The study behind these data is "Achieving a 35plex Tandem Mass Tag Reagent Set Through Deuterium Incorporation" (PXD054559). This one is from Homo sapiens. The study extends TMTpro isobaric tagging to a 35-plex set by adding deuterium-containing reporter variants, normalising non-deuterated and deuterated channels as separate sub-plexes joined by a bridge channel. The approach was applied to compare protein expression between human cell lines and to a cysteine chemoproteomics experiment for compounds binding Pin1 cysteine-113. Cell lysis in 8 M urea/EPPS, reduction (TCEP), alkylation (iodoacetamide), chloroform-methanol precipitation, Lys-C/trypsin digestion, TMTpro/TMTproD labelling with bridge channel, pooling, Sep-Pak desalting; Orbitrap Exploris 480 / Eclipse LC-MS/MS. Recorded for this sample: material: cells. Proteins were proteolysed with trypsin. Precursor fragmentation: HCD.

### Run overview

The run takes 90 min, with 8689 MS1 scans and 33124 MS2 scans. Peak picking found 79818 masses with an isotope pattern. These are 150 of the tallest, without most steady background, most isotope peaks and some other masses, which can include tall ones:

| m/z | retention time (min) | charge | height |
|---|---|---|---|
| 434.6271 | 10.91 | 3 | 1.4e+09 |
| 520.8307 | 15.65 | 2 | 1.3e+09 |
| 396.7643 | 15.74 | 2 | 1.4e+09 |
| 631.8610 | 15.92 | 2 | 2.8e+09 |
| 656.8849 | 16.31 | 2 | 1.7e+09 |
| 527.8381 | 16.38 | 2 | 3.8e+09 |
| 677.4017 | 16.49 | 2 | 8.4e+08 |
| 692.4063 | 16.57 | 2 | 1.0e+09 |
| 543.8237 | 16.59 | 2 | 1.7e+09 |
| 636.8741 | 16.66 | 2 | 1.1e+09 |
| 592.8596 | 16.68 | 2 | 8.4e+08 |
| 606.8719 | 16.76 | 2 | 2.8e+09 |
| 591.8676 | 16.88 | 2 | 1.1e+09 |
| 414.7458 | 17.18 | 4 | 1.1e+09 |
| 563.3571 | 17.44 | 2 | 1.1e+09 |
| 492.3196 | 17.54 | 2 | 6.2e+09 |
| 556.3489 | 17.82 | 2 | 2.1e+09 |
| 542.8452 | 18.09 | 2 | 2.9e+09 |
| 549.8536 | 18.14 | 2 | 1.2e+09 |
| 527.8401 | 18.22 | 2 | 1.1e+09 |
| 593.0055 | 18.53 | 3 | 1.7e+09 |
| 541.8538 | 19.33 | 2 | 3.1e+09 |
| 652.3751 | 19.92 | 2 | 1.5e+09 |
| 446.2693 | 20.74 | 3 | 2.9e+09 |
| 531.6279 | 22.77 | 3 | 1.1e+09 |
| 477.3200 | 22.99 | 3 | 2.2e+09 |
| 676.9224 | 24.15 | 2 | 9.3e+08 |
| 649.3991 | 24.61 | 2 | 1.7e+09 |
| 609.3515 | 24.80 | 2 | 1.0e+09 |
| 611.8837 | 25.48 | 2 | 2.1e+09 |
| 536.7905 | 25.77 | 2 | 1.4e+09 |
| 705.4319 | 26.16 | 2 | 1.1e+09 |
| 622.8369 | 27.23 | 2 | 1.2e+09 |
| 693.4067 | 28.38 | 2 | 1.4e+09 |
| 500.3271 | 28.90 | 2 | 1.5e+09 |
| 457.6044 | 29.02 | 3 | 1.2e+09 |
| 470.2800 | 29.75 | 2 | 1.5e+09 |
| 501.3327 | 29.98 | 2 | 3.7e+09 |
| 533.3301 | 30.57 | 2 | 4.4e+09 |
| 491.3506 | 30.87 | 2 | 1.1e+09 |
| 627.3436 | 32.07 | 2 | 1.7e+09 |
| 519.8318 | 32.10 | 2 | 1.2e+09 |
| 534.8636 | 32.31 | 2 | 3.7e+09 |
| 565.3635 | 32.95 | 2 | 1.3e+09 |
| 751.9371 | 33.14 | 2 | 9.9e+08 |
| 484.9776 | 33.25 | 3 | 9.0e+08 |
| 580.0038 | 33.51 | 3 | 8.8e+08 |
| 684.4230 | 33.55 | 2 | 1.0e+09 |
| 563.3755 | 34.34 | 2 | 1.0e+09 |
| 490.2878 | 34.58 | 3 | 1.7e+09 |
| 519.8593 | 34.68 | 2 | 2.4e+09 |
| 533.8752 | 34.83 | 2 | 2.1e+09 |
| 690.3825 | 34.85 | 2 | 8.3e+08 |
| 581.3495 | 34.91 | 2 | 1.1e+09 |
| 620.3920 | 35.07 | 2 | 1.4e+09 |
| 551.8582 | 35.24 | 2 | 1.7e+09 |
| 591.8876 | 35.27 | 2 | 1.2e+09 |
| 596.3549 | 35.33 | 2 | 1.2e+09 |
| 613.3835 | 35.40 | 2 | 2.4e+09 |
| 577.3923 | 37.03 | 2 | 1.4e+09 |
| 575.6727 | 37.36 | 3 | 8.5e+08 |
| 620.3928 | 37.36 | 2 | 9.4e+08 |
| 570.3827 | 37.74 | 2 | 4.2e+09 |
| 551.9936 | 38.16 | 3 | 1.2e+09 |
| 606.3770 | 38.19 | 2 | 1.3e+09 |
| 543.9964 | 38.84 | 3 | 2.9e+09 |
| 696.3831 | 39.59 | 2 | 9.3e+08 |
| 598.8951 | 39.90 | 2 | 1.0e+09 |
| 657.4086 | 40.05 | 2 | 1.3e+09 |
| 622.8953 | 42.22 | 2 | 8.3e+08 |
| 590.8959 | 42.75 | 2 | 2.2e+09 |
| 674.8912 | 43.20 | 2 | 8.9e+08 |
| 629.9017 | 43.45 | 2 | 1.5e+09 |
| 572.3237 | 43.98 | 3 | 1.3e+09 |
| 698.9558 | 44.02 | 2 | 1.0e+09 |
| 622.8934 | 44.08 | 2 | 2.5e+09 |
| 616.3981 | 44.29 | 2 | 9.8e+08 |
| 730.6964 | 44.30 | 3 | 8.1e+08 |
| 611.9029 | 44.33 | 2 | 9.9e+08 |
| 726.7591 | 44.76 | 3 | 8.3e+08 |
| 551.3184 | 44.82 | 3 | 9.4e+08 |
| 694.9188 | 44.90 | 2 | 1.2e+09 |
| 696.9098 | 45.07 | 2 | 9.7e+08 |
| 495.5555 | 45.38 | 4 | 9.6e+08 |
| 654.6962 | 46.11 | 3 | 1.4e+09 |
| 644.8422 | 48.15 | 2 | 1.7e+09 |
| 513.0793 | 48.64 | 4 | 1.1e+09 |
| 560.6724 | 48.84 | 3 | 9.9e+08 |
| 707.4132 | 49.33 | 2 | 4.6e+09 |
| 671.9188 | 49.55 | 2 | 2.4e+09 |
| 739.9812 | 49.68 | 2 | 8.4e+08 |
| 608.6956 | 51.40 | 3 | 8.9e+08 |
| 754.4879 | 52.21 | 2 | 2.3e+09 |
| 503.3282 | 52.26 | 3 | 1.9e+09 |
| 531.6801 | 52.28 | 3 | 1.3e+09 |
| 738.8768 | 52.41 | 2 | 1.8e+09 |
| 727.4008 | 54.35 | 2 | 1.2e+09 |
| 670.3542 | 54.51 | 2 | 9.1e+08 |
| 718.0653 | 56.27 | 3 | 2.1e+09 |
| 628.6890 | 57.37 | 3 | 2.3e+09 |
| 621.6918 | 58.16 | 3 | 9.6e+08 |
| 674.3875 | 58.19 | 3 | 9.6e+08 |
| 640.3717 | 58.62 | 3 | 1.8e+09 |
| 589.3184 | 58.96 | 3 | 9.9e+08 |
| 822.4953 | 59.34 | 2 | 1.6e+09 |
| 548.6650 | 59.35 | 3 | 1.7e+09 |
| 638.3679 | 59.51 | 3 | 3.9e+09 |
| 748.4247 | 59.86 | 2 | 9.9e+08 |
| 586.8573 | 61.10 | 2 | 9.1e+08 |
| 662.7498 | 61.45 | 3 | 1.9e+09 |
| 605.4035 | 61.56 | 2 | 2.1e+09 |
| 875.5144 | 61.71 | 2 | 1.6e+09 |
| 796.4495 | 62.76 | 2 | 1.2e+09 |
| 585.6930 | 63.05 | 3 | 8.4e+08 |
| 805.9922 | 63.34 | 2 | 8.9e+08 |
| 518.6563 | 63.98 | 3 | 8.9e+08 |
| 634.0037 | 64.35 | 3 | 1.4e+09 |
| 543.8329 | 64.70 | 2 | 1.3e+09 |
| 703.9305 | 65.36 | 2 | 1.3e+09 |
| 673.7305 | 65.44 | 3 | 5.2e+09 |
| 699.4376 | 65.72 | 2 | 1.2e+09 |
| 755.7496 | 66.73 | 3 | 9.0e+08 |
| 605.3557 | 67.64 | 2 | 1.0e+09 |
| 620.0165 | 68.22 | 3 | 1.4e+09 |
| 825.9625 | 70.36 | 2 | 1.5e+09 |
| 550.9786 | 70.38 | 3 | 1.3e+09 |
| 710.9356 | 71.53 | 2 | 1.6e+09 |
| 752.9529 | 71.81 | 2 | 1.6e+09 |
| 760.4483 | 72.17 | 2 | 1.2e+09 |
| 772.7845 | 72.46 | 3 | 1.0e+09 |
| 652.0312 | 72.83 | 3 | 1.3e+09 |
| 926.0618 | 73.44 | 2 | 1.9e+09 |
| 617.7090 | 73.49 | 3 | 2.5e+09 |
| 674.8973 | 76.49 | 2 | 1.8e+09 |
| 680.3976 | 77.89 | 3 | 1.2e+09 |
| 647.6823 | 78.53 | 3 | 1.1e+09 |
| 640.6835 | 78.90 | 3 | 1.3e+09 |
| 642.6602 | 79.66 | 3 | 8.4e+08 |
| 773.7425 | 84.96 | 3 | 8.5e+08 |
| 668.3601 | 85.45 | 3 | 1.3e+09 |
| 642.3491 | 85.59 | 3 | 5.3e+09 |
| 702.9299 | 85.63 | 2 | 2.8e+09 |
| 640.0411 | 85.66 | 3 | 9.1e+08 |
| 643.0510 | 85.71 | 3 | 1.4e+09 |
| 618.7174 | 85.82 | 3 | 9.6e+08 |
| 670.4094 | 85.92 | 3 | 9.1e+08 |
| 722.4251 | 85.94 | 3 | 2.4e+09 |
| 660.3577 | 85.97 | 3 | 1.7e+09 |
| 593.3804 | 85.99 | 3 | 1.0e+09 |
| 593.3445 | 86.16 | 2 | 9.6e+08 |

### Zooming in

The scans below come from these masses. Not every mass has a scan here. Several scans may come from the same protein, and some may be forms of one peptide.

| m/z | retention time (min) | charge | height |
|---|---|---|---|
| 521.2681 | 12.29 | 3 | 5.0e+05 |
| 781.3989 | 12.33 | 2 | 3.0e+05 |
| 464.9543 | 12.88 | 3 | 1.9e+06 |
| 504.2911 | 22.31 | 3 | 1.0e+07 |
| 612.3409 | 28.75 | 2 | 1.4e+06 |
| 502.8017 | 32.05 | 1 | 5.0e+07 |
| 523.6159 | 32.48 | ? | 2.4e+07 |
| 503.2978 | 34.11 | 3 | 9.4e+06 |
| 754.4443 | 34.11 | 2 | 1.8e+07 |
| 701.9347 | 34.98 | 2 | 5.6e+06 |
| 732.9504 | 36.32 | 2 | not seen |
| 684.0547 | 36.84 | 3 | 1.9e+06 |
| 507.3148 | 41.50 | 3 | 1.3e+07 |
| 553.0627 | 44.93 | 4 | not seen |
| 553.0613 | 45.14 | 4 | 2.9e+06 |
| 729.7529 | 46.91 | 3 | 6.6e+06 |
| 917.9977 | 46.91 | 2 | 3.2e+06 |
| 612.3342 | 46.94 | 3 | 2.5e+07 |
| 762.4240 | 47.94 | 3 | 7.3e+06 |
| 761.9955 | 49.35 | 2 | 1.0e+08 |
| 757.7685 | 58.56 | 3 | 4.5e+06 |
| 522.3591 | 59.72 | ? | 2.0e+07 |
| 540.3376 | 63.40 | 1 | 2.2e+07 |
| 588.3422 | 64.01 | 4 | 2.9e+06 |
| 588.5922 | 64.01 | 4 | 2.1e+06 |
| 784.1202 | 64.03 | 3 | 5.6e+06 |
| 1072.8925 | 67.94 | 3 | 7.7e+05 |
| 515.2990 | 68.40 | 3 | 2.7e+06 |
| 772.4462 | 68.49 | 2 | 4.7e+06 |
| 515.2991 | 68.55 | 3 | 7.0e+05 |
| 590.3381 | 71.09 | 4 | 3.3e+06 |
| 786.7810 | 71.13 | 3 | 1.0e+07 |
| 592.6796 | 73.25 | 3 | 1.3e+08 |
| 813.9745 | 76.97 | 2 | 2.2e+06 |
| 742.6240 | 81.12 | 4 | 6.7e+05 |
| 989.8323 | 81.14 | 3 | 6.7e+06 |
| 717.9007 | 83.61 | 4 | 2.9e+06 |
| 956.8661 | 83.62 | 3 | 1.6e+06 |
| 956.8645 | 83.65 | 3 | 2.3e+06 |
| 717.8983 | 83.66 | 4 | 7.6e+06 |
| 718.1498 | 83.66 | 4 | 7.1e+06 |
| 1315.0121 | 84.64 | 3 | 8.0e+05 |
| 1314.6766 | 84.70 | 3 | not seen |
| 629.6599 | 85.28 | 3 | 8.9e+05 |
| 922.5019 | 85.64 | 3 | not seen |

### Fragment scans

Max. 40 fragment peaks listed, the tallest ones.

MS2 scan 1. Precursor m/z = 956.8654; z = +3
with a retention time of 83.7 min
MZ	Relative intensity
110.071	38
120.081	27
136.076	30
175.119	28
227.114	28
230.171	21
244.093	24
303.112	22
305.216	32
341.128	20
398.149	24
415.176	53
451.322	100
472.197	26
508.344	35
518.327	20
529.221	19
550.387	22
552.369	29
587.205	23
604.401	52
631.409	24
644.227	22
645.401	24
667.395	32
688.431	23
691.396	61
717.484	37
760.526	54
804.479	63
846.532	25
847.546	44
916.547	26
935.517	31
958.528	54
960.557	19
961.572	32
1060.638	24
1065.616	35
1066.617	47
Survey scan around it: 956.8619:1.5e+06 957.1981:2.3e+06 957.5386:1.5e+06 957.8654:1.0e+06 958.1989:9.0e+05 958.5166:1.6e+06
Rank 1: (+304.21)-SLVLENVTDTAQDIPTTVDTK(+304.21) (90%)
From: Beta/gamma crystallin domain-containing protein 1 (CRYBG1, Q9Y4K1)
Peak identities: cleaved tag at 305.216 | y1 at 451.322 | y2 at 552.369 | b3 at 604.401 | y3 at 667.395 | b4 at 717.484 | b5 at 846.532 | y7 at 1065.616

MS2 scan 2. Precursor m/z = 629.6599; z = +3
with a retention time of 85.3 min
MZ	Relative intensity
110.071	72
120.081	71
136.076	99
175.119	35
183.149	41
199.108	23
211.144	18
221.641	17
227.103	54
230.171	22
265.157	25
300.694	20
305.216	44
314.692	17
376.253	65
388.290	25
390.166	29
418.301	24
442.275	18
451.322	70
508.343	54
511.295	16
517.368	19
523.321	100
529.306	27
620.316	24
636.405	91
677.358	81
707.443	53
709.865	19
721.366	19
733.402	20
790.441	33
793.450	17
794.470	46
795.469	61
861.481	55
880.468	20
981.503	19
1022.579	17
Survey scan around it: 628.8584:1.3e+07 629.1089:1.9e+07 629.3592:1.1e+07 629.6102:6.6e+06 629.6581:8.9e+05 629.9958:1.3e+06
Rank 1: (+304.21)-HSVMM(+15.99)TFLSNMLR (65%); or (+304.21)-HSVM(+15.99)MTFLSNMLR (35%)
Same sequence; the site is what is uncertain.
From: Coatomer subunit gamma-2 (COPG2, Q9UBF2)
Peak identities (top candidate): imm. H at 110.071 | imm. F at 120.081 | y1 at 175.119 | b1(2+) at 221.641 | b2(2+) at 265.157 | cleaved tag at 305.216 | b3(2+) at 314.692 | b1 at 442.275 | b2-H2O at 511.295 | b2 at 529.306 | y5 at 620.316 | y6 at 733.402 | y7 at 880.468

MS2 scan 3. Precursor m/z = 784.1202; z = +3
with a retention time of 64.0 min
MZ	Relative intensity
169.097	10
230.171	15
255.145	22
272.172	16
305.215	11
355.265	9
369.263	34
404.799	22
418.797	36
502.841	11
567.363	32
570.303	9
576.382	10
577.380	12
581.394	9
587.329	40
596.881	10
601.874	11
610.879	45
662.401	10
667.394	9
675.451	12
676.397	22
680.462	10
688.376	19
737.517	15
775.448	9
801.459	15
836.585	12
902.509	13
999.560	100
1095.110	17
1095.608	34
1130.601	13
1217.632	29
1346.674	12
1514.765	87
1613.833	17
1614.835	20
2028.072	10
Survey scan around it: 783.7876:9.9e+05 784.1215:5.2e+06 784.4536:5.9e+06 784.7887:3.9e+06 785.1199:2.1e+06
Rank 1: (+304.21)-K(+304.21)VPAESMPTLTPAFPR (99%)
From: Lysine-specific demethylase 3B (KDM3B, Q7LBC6)
Peak identities: internal-PA at 169.097 | y2-NH3 at 255.145 | y2 at 272.172 | cleaved tag at 305.215 | b1(2+) at 369.263 | b2(2+) at 418.797 | b4(2+) at 502.841 | b5(2+) at 567.363 | y5-NH3 at 570.303 | y5 at 587.329 | b6-H2O(2+) at 601.874 | b6(2+) at 610.879 | b7-H2O(2+) at 667.394 | b7(2+) at 676.397 | y6 at 688.376 | b1 at 737.517 | b9(2+) at 775.448 | y7 at 801.459 | b2 at 836.585 | y8 at 902.509 | y9 at 999.560 | y10 at 1130.601 | y11 at 1217.632 | y12 at 1346.674 | y14 at 1514.765 | y15 at 1613.833 | y15 iso1 at 1614.835

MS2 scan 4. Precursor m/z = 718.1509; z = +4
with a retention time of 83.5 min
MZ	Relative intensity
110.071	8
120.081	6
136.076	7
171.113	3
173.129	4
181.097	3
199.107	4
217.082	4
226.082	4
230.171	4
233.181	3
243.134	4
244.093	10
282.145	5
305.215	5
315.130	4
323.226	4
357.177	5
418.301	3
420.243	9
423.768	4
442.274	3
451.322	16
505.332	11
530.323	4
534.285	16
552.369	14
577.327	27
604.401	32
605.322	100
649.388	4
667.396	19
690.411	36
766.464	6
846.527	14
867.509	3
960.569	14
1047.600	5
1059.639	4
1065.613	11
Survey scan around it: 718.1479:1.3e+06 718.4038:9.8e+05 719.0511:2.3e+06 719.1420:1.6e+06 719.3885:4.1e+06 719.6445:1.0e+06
Rank 1: (+304.21)-SLVLENVTDTAQDIPTTVDTK(+304.21) via the M+1 peak (98%)
From: Beta/gamma crystallin domain-containing protein 1 (CRYBG1, Q9Y4K1)
Peak identities: cleaved tag at 305.215 | internal-AQD at 315.130 | internal-LEN at 357.177 | y1 at 451.322 | b2 at 505.332 | y2 at 552.369 | b3 at 604.401 | y3-H2O at 649.388 | y3 at 667.396 | y4 at 766.464 | b5 at 846.527 | y5 at 867.509 | b6 at 960.569 | y7-H2O at 1047.600 | b7 at 1059.639 | y7 at 1065.613

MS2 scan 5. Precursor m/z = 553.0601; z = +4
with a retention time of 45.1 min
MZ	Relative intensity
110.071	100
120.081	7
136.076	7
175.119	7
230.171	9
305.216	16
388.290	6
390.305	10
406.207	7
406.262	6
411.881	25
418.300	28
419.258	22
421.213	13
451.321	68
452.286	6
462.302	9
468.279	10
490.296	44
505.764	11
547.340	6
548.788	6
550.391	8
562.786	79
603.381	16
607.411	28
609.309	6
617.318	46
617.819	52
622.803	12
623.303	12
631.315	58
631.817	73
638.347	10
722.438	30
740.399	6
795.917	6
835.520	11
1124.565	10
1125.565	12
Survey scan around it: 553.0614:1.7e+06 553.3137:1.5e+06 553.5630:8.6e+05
Rank 1: (+304.21)-NALQQENHIIDGVK(+304.21) with a sodium ion in place of a proton (+21.982 Da) (unlocalised) (90%)
From: SRA stem-loop-interacting RNA-binding protein, mitochondrial (SLIRP, Q9GZT3)
Peak identities: imm. H at 110.071 | cleaved tag at 305.216 | b1 at 419.258 | y1 at 451.321 | a2 at 462.302 | b2 at 490.296 | y2 at 550.391 | b3 at 603.381 | y3 at 607.411 | b8-NH3(2+) at 622.803 | b8-NH3(2+) iso1 at 623.303 | b8(2+) at 631.315 | b8(2+) iso1 at 631.817 | y4 at 722.438 | y5 at 835.520 | b7 at 1124.565 | b7 iso1 at 1125.565

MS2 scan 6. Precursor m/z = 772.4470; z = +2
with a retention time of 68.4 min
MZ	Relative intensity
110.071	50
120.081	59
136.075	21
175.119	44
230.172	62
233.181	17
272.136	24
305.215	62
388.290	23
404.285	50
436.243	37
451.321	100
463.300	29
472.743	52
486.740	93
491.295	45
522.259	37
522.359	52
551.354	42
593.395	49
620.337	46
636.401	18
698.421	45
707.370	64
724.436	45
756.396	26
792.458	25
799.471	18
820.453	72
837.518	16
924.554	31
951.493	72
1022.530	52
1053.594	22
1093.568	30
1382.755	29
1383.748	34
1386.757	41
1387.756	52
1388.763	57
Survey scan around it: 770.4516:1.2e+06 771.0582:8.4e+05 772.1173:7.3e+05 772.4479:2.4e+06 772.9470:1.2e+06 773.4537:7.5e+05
Rank 1: (+304.21)-WESLMAAK(+304.21) (99%)
From: Centrosomal protein of 135 kDa (CEP135, Q66GS9)
Peak identities: cleaved tag at 305.215 | y1 at 451.321 | a1 at 463.300 | b1 at 491.295 | y2 at 522.359 | y3 at 593.395 | b2 at 620.337 | b3 at 707.370 | y4 at 724.436 | a4 at 792.458 | b4 at 820.453 | y5 at 837.518 | y6 at 924.554 | b5 at 951.493 | b6 at 1022.530 | y7 at 1053.594 | b7 at 1093.568

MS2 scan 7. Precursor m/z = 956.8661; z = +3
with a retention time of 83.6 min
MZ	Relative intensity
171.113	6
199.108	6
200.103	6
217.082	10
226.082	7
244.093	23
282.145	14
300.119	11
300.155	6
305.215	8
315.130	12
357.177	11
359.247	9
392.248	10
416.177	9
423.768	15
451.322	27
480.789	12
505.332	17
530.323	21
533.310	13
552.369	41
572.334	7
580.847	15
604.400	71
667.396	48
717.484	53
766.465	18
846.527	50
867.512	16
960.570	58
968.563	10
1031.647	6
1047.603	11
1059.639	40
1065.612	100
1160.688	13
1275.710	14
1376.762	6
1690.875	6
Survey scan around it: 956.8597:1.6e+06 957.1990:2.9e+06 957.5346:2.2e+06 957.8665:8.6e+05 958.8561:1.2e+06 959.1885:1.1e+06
The same precursor as scan 1 and at about the same time. Shared peaks include scan 1's b3, b4, b5, y1, y2, y3 and y7.
Rank 1: (+304.21)-SLVLENVTDTAQDIPTTVDTK(+304.21) (99%)
From: Beta/gamma crystallin domain-containing protein 1 (CRYBG1, Q9Y4K1)
Peak identities: internal-PT-CO at 171.113 | internal-PT at 199.108 | internal-AQ at 200.103 | internal-TD at 217.082 | internal-EN-H2O at 226.082 | internal-EN at 244.093 | internal-PTT-H2O at 282.145 | internal-PTT at 300.155 | cleaved tag at 305.215 | internal-AQD at 315.130 | internal-LEN at 357.177 | b1 at 392.248 | internal-DTAQ at 416.177 | y1 at 451.322 | b2 at 505.332 | y7(2+) at 533.310 | y2 at 552.369 | y8-H2O(2+) at 580.847 | b3 at 604.400 | y3 at 667.396 | b4 at 717.484 | y4 at 766.465 | b5 at 846.527 | y5 at 867.512 | b6 at 960.570 | y6 at 968.563 | a7 at 1031.647 | y7-H2O at 1047.603 | b7 at 1059.639 | y7 at 1065.612 | b8 at 1160.688 | b9 at 1275.710 | b10 at 1376.762 | b13 at 1690.875

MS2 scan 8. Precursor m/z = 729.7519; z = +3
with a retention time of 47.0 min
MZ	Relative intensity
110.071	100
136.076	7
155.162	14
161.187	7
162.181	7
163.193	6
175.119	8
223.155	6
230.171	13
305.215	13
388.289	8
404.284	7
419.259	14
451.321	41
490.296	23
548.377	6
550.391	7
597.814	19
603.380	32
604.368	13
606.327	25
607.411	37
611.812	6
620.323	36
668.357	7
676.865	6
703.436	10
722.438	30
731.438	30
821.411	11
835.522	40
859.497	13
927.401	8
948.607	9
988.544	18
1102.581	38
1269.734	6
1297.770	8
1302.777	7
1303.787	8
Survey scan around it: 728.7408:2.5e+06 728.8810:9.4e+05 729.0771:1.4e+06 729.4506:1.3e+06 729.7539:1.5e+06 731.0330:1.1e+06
Relative to scan 5, this peptide measures about 21.98 Da lighter. The peaks in common include that scan's b1, b2, b3, y1, y2, y3, y4 and y5. Shifted by that mass, divided by the ion's charge: that scan's b7 to 1102.581, b8(2+) to 620.323.
Rank 1: (+304.21)-NALQQENHIIDGVK(+304.21) (99%)
From: SRA stem-loop-interacting RNA-binding protein, mitochondrial (SLIRP, Q9GZT3)
Peak identities: imm. H at 110.071 | cleaved tag at 305.215 | b1 at 419.259 | y1 at 451.321 | b2 at 490.296 | y2 at 550.391 | b3 at 603.380 | y3 at 607.411 | b8-NH3(2+) at 611.812 | b8(2+) at 620.323 | b9-NH3(2+) at 668.357 | b9(2+) at 676.865 | y4 at 722.438 | b4 at 731.438 | y5 at 835.522 | b5 at 859.497 | y6 at 948.607 | b6 at 988.544 | b7 at 1102.581

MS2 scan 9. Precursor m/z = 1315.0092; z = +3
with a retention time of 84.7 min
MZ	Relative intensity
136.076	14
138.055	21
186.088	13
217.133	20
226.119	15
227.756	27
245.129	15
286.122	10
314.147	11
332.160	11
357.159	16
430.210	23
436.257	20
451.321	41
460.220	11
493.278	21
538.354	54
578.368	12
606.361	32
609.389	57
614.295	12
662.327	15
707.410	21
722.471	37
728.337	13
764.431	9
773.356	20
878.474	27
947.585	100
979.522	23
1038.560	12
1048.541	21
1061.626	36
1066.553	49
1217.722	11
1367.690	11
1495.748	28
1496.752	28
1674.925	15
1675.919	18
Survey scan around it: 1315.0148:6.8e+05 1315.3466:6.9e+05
Rank 1: (+304.21)-MGITGNTSPFGQPFSQAGGQPMGATGVNPQLASK(+304.21) via the M+1 peak (80%); or (+304.21)-MGITGNTSPFGQPFSQ(+0.98)AGGQPMGATGVNPQLASK(+304.21) (5%); or (+304.21)-MGITGNTSPFGQPFSQAGGQ(+0.98)PMGATGVNPQLASK(+304.21) (5%); or (+304.21)-MGITGNTSPFGQ(+0.98)PFSQAGGQPMGATGVNPQLASK(+304.21) (5%)
Deamidation and a 13C precursor both add about 1 Da.
From: CREB-binding protein (CREBBP, Q92793)
Peak identities (top candidate): internal-GQ at 186.088 | internal-PF-CO at 217.133 | internal-QP at 226.119 | internal-PF at 245.129 | internal-PMG at 286.122 | internal-QAGG at 314.147 | internal-SPF at 332.160 | internal-QPM at 357.159 | internal-PFGQ at 430.210 | b1 at 436.257 | y1 at 451.321 | internal-QPFS at 460.220 | b2 at 493.278 | y2 at 538.354 | a3 at 578.368 | b3 at 606.361 | y3 at 609.389 | b4 at 707.410 | y4 at 722.471 | b5 at 764.431 | b6 at 878.474 | y6 at 947.585 | b7 at 979.522 | a8 at 1038.560 | b8-H2O at 1048.541 | y7 at 1061.626 | b8 at 1066.553 | y9 at 1217.722 | b11 at 1367.690 | b12 at 1495.748 | b12 iso1 at 1496.752 | y14 at 1674.925 | y14 iso1 at 1675.919

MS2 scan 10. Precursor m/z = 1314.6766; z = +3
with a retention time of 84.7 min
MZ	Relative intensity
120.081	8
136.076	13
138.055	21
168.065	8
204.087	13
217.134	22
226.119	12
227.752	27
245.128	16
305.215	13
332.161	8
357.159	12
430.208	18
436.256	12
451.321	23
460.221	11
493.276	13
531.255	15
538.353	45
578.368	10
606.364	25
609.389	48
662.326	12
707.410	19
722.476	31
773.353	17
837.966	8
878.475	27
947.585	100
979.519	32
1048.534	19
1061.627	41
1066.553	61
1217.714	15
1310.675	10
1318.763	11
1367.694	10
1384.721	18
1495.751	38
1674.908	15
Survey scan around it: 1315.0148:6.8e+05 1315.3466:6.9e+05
Rank 1: (+304.21)-MGITGNTSPFGQPFSQAGGQPMGATGVNPQLASK(+304.21) (99%)
From: CREB-binding protein (CREBBP, Q92793)
Peak identities: imm. F at 120.081 | internal-PF-CO at 217.134 | internal-QP at 226.119 | internal-PF at 245.128 | cleaved tag at 305.215 | internal-SPF at 332.161 | internal-QPM at 357.159 | internal-PFGQ at 430.208 | b1 at 436.256 | y1 at 451.321 | internal-QPFS at 460.221 | b2 at 493.276 | internal-PFSQA at 531.255 | y2 at 538.353 | a3 at 578.368 | b3 at 606.364 | y3 at 609.389 | b4 at 707.410 | y4 at 722.476 | y14(2+) at 837.966 | b6 at 878.475 | y6 at 947.585 | b7 at 979.519 | b8-H2O at 1048.534 | y7 at 1061.627 | b8 at 1066.553 | y9 at 1217.714 | b10 at 1310.675 | y10 at 1318.763 | b11 at 1367.694 | b12 at 1495.751 | y14 at 1674.908

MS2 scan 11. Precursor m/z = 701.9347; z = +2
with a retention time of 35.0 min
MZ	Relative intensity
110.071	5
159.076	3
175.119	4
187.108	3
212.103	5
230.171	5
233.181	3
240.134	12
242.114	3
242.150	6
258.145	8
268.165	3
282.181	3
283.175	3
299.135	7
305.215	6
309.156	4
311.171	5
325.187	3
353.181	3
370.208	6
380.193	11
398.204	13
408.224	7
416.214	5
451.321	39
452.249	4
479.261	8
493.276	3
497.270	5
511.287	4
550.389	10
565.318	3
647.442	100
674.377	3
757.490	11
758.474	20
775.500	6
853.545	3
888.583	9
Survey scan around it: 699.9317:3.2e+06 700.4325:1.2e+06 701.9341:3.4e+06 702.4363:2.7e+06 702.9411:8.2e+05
Rank 1: VGTASVLQPVK(+304.21) (99%)
From: Transcriptional regulator QRICH1 (QRICH1, Q2TAL8)
Peak identities: internal-GT at 159.076 | internal-SV at 187.108 | b3-H2O at 240.134 | internal-LQ at 242.150 | b3 at 258.145 | cleaved tag at 305.215 | b4-H2O at 311.171 | internal-QPV at 325.187 | b5-H2O at 398.204 | b5 at 416.214 | y1 at 451.321 | b6-H2O at 497.270 | y2 at 550.389 | y3 at 647.442 | y4-H2O at 757.490 | y4-NH3 at 758.474 | y4 at 775.500 | y5 at 888.583

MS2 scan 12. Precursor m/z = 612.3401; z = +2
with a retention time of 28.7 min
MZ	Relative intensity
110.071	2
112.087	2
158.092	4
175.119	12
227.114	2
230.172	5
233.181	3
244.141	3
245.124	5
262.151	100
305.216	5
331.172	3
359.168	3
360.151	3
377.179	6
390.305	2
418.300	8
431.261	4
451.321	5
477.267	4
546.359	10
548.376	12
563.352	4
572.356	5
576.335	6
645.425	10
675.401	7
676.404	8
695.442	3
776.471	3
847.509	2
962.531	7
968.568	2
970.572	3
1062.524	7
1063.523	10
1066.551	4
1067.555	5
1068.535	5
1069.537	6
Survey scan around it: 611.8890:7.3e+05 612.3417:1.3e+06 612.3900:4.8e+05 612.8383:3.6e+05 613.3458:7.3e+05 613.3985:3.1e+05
Rank 1: (+304.21)-LQVMAN(+0.98)SR (99%)
From: Lysine--tRNA ligase (KARS1, Q15046)
Peak identities: imm. R-NH3 at 112.087 | y1-NH3 at 158.092 | y1 at 175.119 | y2-H2O at 244.141 | y2-NH3 at 245.124 | y2 at 262.151 | cleaved tag at 305.216 | y3-H2O at 359.168 | y3-NH3 at 360.151 | y3 at 377.179 | a1 at 390.305 | b1 at 418.300 | b2 at 546.359 | b3 at 645.425 | b4 at 776.471 | b5 at 847.509 | b6 at 962.531

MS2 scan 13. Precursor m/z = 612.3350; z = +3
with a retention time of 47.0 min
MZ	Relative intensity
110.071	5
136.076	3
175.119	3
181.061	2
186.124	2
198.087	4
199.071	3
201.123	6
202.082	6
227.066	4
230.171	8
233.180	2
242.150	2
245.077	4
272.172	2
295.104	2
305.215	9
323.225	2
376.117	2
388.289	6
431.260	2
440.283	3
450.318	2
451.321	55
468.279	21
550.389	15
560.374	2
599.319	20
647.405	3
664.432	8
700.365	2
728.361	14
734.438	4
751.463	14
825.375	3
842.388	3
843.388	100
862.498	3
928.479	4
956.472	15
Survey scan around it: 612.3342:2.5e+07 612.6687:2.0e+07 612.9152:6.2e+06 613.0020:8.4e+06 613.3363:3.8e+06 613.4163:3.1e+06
Rank 1: (+304.21)-YMEDIQSNVK(+304.21) (99%)
From: Centrosomal protein of 135 kDa (CEP135, Q66GS9)
Peak identities: imm. Y at 136.076 | internal-SN at 202.082 | internal-ED-H2O at 227.066 | internal-IQ at 242.150 | internal-ED at 245.077 | cleaved tag at 305.215 | internal-MED at 376.117 | y5-H2O(2+) at 431.260 | a1 at 440.283 | y1 at 451.321 | b1 at 468.279 | y2 at 550.389 | b2 at 599.319 | y3-NH3 at 647.405 | y3 at 664.432 | a3 at 700.365 | b3 at 728.361 | y4-NH3 at 734.438 | y4 at 751.463 | b4-H2O at 825.375 | b4 at 843.388 | y5-NH3 at 862.498 | a5 at 928.479 | b5 at 956.472

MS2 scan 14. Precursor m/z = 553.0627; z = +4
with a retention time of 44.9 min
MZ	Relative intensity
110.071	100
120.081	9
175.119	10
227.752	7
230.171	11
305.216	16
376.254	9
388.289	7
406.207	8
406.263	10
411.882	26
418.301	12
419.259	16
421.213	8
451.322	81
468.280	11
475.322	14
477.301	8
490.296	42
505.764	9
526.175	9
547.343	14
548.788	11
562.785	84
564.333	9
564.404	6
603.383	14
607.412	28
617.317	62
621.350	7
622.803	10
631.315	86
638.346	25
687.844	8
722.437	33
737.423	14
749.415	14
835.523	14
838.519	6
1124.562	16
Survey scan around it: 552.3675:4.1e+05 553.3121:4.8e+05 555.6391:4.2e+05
Same precursor as scan 5 and at about the same time. The peaks in common include that scan's b2, b3, b7, b8(2+), y1, y3, y4 and y5.
Rank 1: (+304.21)-NALQQENHIIDGVK(+304.21) and a sodium ion in place of a proton (+21.982 Da), position not fixed by the fragments (90%)
From: SRA stem-loop-interacting RNA-binding protein, mitochondrial (SLIRP, Q9GZT3)
Peak identities: imm. H at 110.071 | cleaved tag at 305.216 | b1 at 419.259 | y1 at 451.322 | b2 at 490.296 | b3 at 603.383 | y3 at 607.412 | b8-NH3(2+) at 622.803 | b8(2+) at 631.315 | y4 at 722.437 | y5 at 835.523 | b7 at 1124.562

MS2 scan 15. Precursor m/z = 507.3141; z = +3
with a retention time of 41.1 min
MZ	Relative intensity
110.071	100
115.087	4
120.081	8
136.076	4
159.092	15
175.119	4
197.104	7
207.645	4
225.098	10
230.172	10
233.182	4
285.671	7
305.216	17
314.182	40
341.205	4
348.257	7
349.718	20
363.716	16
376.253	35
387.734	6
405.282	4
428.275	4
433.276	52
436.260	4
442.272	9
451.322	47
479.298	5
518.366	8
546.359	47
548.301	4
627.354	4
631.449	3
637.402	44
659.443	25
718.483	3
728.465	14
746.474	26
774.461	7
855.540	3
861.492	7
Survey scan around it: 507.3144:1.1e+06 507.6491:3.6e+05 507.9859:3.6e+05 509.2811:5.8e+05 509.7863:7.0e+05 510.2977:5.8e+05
Rank 1: (+304.21)-QIISHWK(+304.21) (90%); or (+304.21)-QLISHWK(+304.21) (5%)
Mass alone cannot separate the I and L versions.
From: CREB-binding protein (CREBBP, Q92793) (or a close relative)
Peak identities (top candidate): imm. H at 110.071 | imm. W at 159.092 | internal-SH-CO at 197.104 | internal-SH at 225.098 | cleaved tag at 305.216 | y3(2+) at 387.734 | a1 at 405.282 | b1 at 433.276 | b5(2+) at 442.272 | y1 at 451.322 | a2 at 518.366 | b2 at 546.359 | a3 at 631.449 | y2 at 637.402 | b3 at 659.443 | a4 at 718.483 | b4-H2O at 728.465 | b4 at 746.474 | y3 at 774.461 | y4 at 861.492

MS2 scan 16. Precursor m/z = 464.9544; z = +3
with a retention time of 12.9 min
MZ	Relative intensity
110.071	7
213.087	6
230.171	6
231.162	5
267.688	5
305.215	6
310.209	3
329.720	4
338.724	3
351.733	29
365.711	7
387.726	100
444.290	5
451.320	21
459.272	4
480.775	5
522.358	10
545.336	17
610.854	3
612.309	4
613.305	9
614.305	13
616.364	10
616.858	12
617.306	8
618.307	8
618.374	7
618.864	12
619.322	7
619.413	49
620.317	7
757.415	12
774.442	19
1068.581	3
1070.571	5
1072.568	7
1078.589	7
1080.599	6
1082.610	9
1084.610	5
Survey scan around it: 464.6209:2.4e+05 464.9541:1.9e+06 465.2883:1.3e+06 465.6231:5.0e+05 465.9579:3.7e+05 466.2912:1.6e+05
Rank 1: (+304.21)-RTPDPAK(+304.21) (99%)
From: UPF0690 protein C1orf52 (C1orf52, Q8N6N3)
Peak identities: internal-PD at 213.087 | b1(2+) at 231.162 | cleaved tag at 305.215 | y3(2+) at 310.209 | b4(2+) at 387.726 | y1 at 451.320 | y2 at 522.358 | b2-NH3 at 545.336 | y3 at 619.413 | b4-NH3 at 757.415 | b4 at 774.442

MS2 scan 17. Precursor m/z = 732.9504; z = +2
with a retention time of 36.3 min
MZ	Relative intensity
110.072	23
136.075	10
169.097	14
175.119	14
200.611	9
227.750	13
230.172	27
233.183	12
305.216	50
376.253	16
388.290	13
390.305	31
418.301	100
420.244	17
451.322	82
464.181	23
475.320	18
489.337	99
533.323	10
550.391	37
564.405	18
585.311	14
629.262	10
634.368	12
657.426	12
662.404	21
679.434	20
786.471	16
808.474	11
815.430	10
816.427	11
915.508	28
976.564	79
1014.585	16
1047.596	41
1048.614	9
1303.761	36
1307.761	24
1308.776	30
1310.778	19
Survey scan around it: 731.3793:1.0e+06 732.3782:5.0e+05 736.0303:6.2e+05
Rank 1: (+304.21)-LAPAEEVK(+304.21) (99%)
From: Max-binding protein MNT (MNT, Q99583)
Peak identities: internal-AP at 169.097 | cleaved tag at 305.216 | a1 at 390.305 | b1 at 418.301 | y1 at 451.322 | b2 at 489.337 | y2 at 550.391 | b4 at 657.426 | y3-NH3 at 662.404 | y3 at 679.434 | b5 at 786.471 | y4 at 808.474 | b6 at 915.508 | y6 at 976.564 | b7 at 1014.585 | y7 at 1047.596

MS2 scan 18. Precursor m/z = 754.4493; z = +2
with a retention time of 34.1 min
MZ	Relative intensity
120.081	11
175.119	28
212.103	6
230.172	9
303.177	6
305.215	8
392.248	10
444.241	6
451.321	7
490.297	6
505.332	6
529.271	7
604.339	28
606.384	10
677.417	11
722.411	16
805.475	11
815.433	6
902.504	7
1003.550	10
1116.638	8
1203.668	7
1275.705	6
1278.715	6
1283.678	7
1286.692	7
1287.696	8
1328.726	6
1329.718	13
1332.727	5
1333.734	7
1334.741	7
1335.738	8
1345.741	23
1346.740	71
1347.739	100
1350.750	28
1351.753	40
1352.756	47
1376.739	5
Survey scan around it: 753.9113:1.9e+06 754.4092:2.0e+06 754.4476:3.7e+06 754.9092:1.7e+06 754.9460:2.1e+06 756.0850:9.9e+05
Rank 1: (+304.21)-SLTAQQSSLIR (90%)
From: E3 ubiquitin-protein ligase UHRF1 (UHRF1, Q96T88)
Peak identities: y1 at 175.119 | cleaved tag at 305.215 | b1 at 392.248 | b2 at 505.332 | b3 at 606.384 | b4 at 677.417 | b5 at 805.475 | y8 at 902.504 | y9 at 1003.550 | y10 at 1116.638 | b9-NH3 at 1203.668

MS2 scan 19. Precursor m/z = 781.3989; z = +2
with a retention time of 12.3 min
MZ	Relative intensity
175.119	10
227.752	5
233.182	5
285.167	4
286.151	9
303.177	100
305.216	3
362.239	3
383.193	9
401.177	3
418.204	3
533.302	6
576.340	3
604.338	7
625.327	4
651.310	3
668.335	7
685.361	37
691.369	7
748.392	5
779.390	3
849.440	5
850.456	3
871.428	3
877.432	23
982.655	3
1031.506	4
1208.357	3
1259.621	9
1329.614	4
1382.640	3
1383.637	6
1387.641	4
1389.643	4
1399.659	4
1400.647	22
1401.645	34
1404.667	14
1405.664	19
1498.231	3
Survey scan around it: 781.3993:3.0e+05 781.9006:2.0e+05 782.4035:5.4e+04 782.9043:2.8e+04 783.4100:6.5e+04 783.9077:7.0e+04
Rank 1: (+304.21)-GGNASGEPGLDQR (99%)
From: Lysine-specific demethylase 3B (KDM3B, Q7LBC6)
Peak identities: y1 at 175.119 | y2-H2O at 285.167 | y2-NH3 at 286.151 | y2 at 303.177 | cleaved tag at 305.216 | b1 at 362.239 | internal-PGLD at 383.193 | y3-NH3 at 401.177 | y3 at 418.204 | b3 at 533.302 | a4 at 576.340 | b4 at 604.338 | y6-NH3 at 668.335 | y6 at 685.361 | b5 at 691.369 | b6 at 748.392 | a7 at 849.440 | y8 at 871.428 | b7 at 877.432 | b9 at 1031.506 | b11 at 1259.621

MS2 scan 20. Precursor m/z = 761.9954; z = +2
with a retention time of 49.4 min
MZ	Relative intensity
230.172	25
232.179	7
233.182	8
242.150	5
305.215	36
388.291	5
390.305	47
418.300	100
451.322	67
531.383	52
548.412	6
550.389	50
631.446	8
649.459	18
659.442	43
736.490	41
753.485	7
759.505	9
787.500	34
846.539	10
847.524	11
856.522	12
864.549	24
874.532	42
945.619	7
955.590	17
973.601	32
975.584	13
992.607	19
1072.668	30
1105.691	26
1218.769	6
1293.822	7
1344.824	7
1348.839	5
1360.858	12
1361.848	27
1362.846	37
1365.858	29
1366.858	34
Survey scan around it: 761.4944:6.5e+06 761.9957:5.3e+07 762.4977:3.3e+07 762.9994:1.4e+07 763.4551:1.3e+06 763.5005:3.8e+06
Rank 1: (+304.21)-ILQQSVVK(+304.21) (99%)
From: Phosducin-like protein 3 (PDCL3, Q9H2J4)
Peak identities: internal-LQ at 242.150 | cleaved tag at 305.215 | a1 at 390.305 | b1 at 418.300 | y1 at 451.322 | b2 at 531.383 | y2 at 550.389 | a3 at 631.446 | y3 at 649.459 | b3 at 659.442 | y4 at 736.490 | precursor-NH3(2+) at 753.485 | a4 at 759.505 | b4 at 787.500 | y5-H2O at 846.539 | y5-NH3 at 847.524 | b5-H2O at 856.522 | y5 at 864.549 | b5 at 874.532 | b6-H2O at 955.590 | b6 at 973.601 | y6-NH3 at 975.584 | y6 at 992.607 | b7 at 1072.668 | y7 at 1105.691

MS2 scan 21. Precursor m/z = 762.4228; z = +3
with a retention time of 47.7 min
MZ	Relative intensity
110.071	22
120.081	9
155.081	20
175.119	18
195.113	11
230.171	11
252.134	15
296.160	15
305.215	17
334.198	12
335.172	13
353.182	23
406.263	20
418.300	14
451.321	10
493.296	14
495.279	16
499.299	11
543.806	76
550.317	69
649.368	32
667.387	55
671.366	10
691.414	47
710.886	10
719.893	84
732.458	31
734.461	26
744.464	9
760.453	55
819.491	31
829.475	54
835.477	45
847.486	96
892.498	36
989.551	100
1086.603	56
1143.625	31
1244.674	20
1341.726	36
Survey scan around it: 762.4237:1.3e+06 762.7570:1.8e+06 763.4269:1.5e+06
Rank 1: (+304.21)-TSGPLSPPTGPPGPAPAGPAVR (99%)
From: Tuberin (TSC2, P49815)
Peak identities: internal-GP at 155.081 | y1 at 175.119 | internal-PP at 195.113 | internal-GPP at 252.134 | internal-PPT at 296.160 | cleaved tag at 305.215 | y7(2+) at 334.198 | internal-PPTG at 353.182 | b1 at 406.263 | b2 at 493.296 | y11(2+) at 495.279 | y5 at 499.299 | y12(2+) at 543.806 | b3 at 550.317 | y7 at 667.387 | y15(2+) at 671.366 | y16-H2O(2+) at 710.886 | y16(2+) at 719.893 | a5 at 732.458 | b5 at 760.453 | a6 at 819.491 | b6-H2O at 829.475 | y9 at 835.477 | b6 at 847.486 | y10 at 892.498 | y11 at 989.551 | y12 at 1086.603 | y13 at 1143.625 | y14 at 1244.674 | y15 at 1341.726

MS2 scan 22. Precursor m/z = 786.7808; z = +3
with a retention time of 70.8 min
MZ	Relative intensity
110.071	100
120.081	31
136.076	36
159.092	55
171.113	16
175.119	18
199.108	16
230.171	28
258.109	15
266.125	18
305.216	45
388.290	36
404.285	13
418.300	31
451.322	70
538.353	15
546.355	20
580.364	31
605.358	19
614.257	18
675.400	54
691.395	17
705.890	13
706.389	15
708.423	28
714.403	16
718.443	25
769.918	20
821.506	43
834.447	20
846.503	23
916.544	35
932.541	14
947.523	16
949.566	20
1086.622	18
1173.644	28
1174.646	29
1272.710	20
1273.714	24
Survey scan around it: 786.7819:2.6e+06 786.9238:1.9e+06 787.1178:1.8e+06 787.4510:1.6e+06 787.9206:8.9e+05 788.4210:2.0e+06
Rank 1: (+304.21)-IQELQQEVHQLQEK(+304.21) (99%)
From: Centrosomal protein of 135 kDa (CEP135, Q66GS9)
Peak identities: imm. H at 110.071 | internal-QE at 258.109 | internal-HQ at 266.125 | cleaved tag at 305.216 | b1 at 418.300 | y1 at 451.322 | b2 at 546.355 | y2 at 580.364 | b3 at 675.400 | y3-NH3 at 691.395 | y3 at 708.423 | y4 at 821.506 | b5 at 916.544 | y5-NH3 at 932.541 | y5 at 949.566 | y6 at 1086.622 | b7 at 1173.644 | b7 iso1 at 1174.646 | b8 at 1272.710 | b8 iso1 at 1273.714

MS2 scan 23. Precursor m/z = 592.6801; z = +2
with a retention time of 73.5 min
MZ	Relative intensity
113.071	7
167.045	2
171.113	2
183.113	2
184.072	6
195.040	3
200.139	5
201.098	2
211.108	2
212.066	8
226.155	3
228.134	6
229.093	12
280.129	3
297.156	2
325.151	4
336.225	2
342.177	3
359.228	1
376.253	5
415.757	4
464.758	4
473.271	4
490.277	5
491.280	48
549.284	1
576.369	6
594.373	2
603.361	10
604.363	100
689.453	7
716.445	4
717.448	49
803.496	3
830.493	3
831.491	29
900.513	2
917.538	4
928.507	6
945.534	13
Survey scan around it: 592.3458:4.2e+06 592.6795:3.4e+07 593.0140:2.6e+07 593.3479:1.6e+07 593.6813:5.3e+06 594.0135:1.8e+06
Rank 1: no peptide assigned

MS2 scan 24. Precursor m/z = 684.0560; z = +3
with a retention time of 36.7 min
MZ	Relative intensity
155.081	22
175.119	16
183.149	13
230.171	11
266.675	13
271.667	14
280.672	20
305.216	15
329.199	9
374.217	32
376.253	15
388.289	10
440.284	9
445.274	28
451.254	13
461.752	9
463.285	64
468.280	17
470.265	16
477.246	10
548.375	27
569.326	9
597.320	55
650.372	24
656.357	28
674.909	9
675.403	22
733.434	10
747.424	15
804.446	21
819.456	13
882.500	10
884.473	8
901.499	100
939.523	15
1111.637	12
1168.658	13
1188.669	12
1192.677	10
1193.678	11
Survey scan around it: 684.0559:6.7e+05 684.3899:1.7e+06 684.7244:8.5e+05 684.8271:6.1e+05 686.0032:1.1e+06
Rank 1: (+304.21)-ASPPPQGPLPGPPGALHR (99%)
From: OTU domain-containing protein 5 (OTUD5, Q96G74)
Peak identities: internal-GP at 155.081 | y1 at 175.119 | cleaved tag at 305.216 | y7(2+) at 374.217 | b1 at 376.253 | b2-H2O at 445.274 | y9(2+) at 451.254 | b2 at 463.285 | internal-PPPQG at 477.246 | y6 at 650.372 | y7 at 747.424 | y8 at 804.446 | b6 at 882.500 | y9-NH3 at 884.473 | y9 at 901.499 | b7 at 939.523 | y11 at 1111.637 | y12 at 1168.658

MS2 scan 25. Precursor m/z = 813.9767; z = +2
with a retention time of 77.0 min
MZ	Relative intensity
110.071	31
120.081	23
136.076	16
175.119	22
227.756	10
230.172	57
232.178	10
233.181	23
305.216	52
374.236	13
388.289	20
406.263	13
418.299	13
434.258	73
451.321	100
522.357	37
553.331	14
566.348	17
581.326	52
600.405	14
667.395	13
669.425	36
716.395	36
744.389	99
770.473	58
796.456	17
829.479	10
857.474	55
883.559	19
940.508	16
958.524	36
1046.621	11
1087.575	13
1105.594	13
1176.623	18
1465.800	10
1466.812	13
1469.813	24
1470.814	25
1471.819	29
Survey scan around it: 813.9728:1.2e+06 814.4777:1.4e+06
Rank 1: (+304.21)-EFYITFAK(+304.21) (99%)
From: Integral membrane protein GPR180 (GPR180, Q86V85)
Peak identities: imm. F at 120.081 | imm. Y at 136.076 | cleaved tag at 305.216 | a1 at 406.263 | b1 at 434.258 | y1 at 451.321 | y2 at 522.357 | a2 at 553.331 | b2 at 581.326 | y3 at 669.425 | a3 at 716.395 | b3 at 744.389 | y4 at 770.473 | a4 at 829.479 | b4 at 857.474 | y5 at 883.559 | b5-H2O at 940.508 | b5 at 958.524 | y6 at 1046.621 | b6-H2O at 1087.575 | b6 at 1105.594 | b7 at 1176.623

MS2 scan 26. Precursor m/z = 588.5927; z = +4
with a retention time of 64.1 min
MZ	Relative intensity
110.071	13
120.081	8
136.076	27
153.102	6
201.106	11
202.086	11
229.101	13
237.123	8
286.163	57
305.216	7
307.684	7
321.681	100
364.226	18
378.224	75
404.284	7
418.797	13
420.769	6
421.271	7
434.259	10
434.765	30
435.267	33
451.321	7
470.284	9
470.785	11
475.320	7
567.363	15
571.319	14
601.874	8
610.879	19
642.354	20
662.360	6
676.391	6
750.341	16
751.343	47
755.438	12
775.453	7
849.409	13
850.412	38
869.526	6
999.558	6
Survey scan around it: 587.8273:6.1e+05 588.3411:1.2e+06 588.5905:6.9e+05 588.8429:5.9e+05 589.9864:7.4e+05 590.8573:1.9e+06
Rank 1: (+304.21)-K(+304.21)VPAESMPTLTPAFPR via the M+1 peak (50%); or something else (50%)
From: Lysine-specific demethylase 3B (KDM3B, Q7LBC6), if the peptide is right
Peak identities: imm. F at 120.081 | cleaved tag at 305.216 | b2(2+) at 418.797 | b5(2+) at 567.363 | b6-H2O(2+) at 601.874 | b6(2+) at 610.879 | b7(2+) at 676.391 | b9(2+) at 775.453 | y9 at 999.558

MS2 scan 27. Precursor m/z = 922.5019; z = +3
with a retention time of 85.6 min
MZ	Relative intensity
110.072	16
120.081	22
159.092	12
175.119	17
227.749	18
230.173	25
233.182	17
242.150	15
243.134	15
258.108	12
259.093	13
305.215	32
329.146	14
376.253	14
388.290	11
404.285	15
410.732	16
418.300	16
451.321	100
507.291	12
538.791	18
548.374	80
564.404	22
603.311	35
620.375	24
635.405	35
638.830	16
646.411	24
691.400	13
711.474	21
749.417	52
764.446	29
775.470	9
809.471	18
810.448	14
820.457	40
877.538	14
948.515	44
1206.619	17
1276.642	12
Rank 1: (+304.21)-AMLEAQQEALEELQLESPK(+304.21) (99%)
From: Large ribosomal subunit protein mL40 (MRPL40, Q9NQ50)
Peak identities: internal-LQ at 242.150 | internal-LE at 243.134 | internal-QE at 258.108 | internal-EE at 259.093 | cleaved tag at 305.215 | internal-EAQ at 329.146 | b1 at 376.253 | y1 at 451.321 | b2 at 507.291 | y2 at 548.374 | b3 at 620.375 | y3 at 635.405 | b4 at 749.417 | y4 at 764.446 | b5 at 820.457 | y5 at 877.538 | b6 at 948.515 | b9 at 1276.642

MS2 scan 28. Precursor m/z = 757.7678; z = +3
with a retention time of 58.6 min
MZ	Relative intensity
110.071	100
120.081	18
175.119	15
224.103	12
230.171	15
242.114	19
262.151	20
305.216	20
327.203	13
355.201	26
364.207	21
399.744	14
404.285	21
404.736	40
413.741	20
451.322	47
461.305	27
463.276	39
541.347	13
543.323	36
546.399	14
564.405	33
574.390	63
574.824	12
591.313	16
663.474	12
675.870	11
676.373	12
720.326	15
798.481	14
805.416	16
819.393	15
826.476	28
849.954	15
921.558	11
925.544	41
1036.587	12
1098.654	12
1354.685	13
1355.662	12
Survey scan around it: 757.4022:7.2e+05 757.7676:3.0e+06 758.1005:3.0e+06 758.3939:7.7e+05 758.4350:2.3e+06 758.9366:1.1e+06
Rank 1: (+304.21)-VGIPIGEGAHDEEVLK(+304.21) (99%)
From: Lysine-specific demethylase 3B (KDM3B, Q7LBC6)
Peak identities: imm. H at 110.071 | cleaved tag at 305.216 | b1 at 404.285 | y1 at 451.322 | b2 at 461.305 | a3 at 546.399 | y2 at 564.405 | b3 at 574.390 | y3 at 663.474 | b11(2+) at 675.870 | b11(2+) iso1 at 676.373 | y5 at 921.558 | y6 at 1036.587 | b9 at 1098.654

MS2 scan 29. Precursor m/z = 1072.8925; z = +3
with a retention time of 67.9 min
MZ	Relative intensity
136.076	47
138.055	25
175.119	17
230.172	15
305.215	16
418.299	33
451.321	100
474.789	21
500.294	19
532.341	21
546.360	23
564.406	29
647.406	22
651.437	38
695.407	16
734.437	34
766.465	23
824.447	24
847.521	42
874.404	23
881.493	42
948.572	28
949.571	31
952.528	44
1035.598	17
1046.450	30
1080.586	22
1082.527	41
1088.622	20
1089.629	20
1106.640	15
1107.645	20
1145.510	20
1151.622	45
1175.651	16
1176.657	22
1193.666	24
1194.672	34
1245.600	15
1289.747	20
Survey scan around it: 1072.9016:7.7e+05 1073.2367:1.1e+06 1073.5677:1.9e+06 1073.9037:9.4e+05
Rank 1: (+304.21)-IQTSLTSASLGSADENSVAQADDSLK(+304.21) (99%)
From: Tuberin (TSC2, P49815)
Peak identities: cleaved tag at 305.215 | b1 at 418.299 | y1 at 451.321 | b2 at 546.360 | y2 at 564.406 | b3 at 647.406 | y3 at 651.437 | b4 at 734.437 | y4 at 766.465 | b5 at 847.521 | y5 at 881.493 | b6 at 948.572 | b6 iso1 at 949.571 | y6 at 952.528 | b7 at 1035.598 | y7 at 1080.586 | b8-H2O at 1088.622 | b8-H2O iso1 at 1089.629 | b8 at 1106.640 | b8 iso1 at 1107.645 | y8 at 1151.622 | b9-H2O at 1175.651 | b9-H2O iso1 at 1176.657 | b9 at 1193.666 | b9 iso1 at 1194.672

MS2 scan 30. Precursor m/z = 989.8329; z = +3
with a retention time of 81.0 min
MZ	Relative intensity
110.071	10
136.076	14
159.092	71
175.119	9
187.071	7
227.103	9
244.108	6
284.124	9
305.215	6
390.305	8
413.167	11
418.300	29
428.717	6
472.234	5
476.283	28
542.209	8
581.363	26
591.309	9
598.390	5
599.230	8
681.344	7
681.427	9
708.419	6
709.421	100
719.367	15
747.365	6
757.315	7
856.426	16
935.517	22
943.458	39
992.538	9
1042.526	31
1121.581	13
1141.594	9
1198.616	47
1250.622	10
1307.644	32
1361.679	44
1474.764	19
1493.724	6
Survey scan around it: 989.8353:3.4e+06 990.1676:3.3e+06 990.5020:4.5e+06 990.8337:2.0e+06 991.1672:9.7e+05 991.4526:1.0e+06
Rank 1: (+304.21)-IYQPEGEEGWLYGVVSHQDSITR (99%)
From: Lysine-specific demethylase 3B (KDM3B, Q7LBC6)
Peak identities: imm. H at 110.071 | imm. Y at 136.076 | imm. W at 159.092 | y1 at 175.119 | internal-EG at 187.071 | internal-PE at 227.103 | internal-GW at 244.108 | internal-PEG at 284.124 | cleaved tag at 305.215 | a1 at 390.305 | internal-PEGE at 413.167 | b1 at 418.300 | y7(2+) at 428.717 | y8(2+) at 472.234 | y4 at 476.283 | internal-PEGEE at 542.209 | b2 at 581.363 | y5 at 591.309 | internal-PEGEEG at 599.230 | y12(2+) at 681.344 | a3 at 681.427 | b3 at 709.421 | y6 at 719.367 | y7 at 856.426 | b5 at 935.517 | y8 at 943.458 | b6 at 992.538 | y9 at 1042.526 | b7 at 1121.581 | y10 at 1141.594 | y11 at 1198.616 | b8 at 1250.622 | b9 at 1307.644 | y12 at 1361.679 | y13 at 1474.764 | b10 at 1493.724

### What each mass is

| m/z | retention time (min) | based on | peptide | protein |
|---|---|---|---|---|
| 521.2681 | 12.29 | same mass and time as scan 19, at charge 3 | (+304.21)-GGNASGEPGLDQR | KDM3B |
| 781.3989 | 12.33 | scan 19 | (+304.21)-GGNASGEPGLDQR | KDM3B |
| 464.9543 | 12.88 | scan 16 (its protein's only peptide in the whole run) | (+304.21)-RTPDPAK(+304.21) | C1orf52 (rests on one peptide) |
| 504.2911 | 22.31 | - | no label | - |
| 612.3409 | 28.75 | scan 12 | (+304.21)-LQVMAN(+0.98)SR | KARS1 |
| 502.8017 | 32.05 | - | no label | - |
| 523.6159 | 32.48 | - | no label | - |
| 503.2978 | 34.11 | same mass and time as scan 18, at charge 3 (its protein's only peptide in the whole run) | (+304.21)-SLTAQQSSLIR | UHRF1 (rests on one peptide) |
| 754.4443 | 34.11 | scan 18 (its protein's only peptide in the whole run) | (+304.21)-SLTAQQSSLIR | UHRF1 (rests on one peptide) |
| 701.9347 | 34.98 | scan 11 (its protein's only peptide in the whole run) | VGTASVLQPVK(+304.21) | QRICH1 (rests on one peptide) |
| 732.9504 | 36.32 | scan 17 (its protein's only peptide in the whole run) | (+304.21)-LAPAEEVK(+304.21) | MNT (rests on one peptide) |
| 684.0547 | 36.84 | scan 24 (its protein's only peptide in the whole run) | (+304.21)-ASPPPQGPLPGPPGALHR | OTUD5 (rests on one peptide) |
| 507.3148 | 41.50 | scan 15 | (+304.21)-QIISHWK(+304.21) | CREBBP (or a close relative) |
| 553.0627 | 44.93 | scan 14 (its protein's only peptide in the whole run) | (+304.21)-NALQQENHIIDGVK(+304.21) and a sodium ion in place of a proton (+21.982 Da), position not fixed by the fragments | SLIRP (rests on one peptide) |
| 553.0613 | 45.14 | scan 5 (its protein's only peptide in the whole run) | (+304.21)-NALQQENHIIDGVK(+304.21) plus a sodium ion in place of a proton (+21.982 Da), site not determined | SLIRP (rests on one peptide) |
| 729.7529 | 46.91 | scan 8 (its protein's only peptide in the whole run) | (+304.21)-NALQQENHIIDGVK(+304.21) | SLIRP (rests on one peptide) |
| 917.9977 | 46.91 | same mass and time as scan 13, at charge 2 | (+304.21)-YMEDIQSNVK(+304.21) | CEP135 |
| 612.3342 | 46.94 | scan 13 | (+304.21)-YMEDIQSNVK(+304.21) | CEP135 |
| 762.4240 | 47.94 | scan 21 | (+304.21)-TSGPLSPPTGPPGPAPAGPAVR | TSC2 |
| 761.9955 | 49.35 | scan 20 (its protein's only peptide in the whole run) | (+304.21)-ILQQSVVK(+304.21) | PDCL3 (rests on one peptide) |
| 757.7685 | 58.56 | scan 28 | (+304.21)-VGIPIGEGAHDEEVLK(+304.21) | KDM3B |
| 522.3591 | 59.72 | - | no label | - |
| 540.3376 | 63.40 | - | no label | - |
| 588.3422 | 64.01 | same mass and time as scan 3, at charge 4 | (+304.21)-K(+304.21)VPAESMPTLTPAFPR | KDM3B |
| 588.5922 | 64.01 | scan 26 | (+304.21)-K(+304.21)VPAESMPTLTPAFPR via the M+1 peak (uncertain) | KDM3B, if the peptide is right |
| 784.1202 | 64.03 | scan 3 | (+304.21)-K(+304.21)VPAESMPTLTPAFPR | KDM3B |
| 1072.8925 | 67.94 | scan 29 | (+304.21)-IQTSLTSASLGSADENSVAQADDSLK(+304.21) | TSC2 |
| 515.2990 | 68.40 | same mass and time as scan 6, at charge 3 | (+304.21)-WESLMAAK(+304.21) | CEP135 |
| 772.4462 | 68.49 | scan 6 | (+304.21)-WESLMAAK(+304.21) | CEP135 |
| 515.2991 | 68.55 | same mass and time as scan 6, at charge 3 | (+304.21)-WESLMAAK(+304.21) | CEP135 |
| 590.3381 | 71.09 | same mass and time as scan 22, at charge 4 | (+304.21)-IQELQQEVHQLQEK(+304.21) | CEP135 |
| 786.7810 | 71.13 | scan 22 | (+304.21)-IQELQQEVHQLQEK(+304.21) | CEP135 |
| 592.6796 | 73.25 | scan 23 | no label | - |
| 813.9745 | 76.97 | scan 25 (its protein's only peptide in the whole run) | (+304.21)-EFYITFAK(+304.21) | GPR180 (rests on one peptide) |
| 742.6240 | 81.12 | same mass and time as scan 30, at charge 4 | (+304.21)-IYQPEGEEGWLYGVVSHQDSITR | KDM3B |
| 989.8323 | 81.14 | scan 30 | (+304.21)-IYQPEGEEGWLYGVVSHQDSITR | KDM3B |
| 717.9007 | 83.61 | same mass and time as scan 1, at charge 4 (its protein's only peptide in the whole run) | (+304.21)-SLVLENVTDTAQDIPTTVDTK(+304.21) | CRYBG1 (rests on one peptide) |
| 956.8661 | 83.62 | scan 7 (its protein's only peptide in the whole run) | (+304.21)-SLVLENVTDTAQDIPTTVDTK(+304.21) | CRYBG1 (rests on one peptide) |
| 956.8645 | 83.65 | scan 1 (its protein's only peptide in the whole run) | (+304.21)-SLVLENVTDTAQDIPTTVDTK(+304.21) | CRYBG1 (rests on one peptide) |
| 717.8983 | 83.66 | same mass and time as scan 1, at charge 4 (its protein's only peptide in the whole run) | (+304.21)-SLVLENVTDTAQDIPTTVDTK(+304.21) | CRYBG1 (rests on one peptide) |
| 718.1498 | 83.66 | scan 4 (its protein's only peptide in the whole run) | (+304.21)-SLVLENVTDTAQDIPTTVDTK(+304.21) via the M+1 peak | CRYBG1 (rests on one peptide) |
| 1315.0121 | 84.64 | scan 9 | (+304.21)-MGITGNTSPFGQPFSQAGGQPMGATGVNPQLASK(+304.21) via the M+1 peak (uncertain) | CREBBP |
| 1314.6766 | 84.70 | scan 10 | (+304.21)-MGITGNTSPFGQPFSQAGGQPMGATGVNPQLASK(+304.21) | CREBBP |
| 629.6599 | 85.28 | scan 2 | (+304.21)-HSVMM(+15.99)TFLSNMLR (site uncertain) | COPG2 |
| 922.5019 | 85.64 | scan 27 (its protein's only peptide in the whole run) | (+304.21)-AMLEAQQEALEELQLESPK(+304.21) | MRPL40 (rests on one peptide) |

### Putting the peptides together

- Scans 3, 19, 28 and 30: 4 peptides of Lysine-specific demethylase 3B (KDM3B, Q7LBC6). These scans cover residues 205-227, 326-338, 592-607 and 1573-1588 of its 1761 residues. Scan 26 may belong here too.
- Scans 6, 13 and 22: 3 peptides of Centrosomal protein of 135 kDa (CEP135, Q66GS9). These scans cover residues 206-219, 518-527 and 865-872 of its 1140 residues.
- Scans 9, 10 and 15: 2 peptides of CREB-binding protein (CREBBP, Q92793). These scans cover residues 267-300 and 414-420 of its 2442 residues. 1 of the peptides could also come from a close relative.
- Scans 21 and 29: 2 peptides of Tuberin (TSC2, P49815). These scans cover residues 659-680 and 991-1016 of its 1807 residues.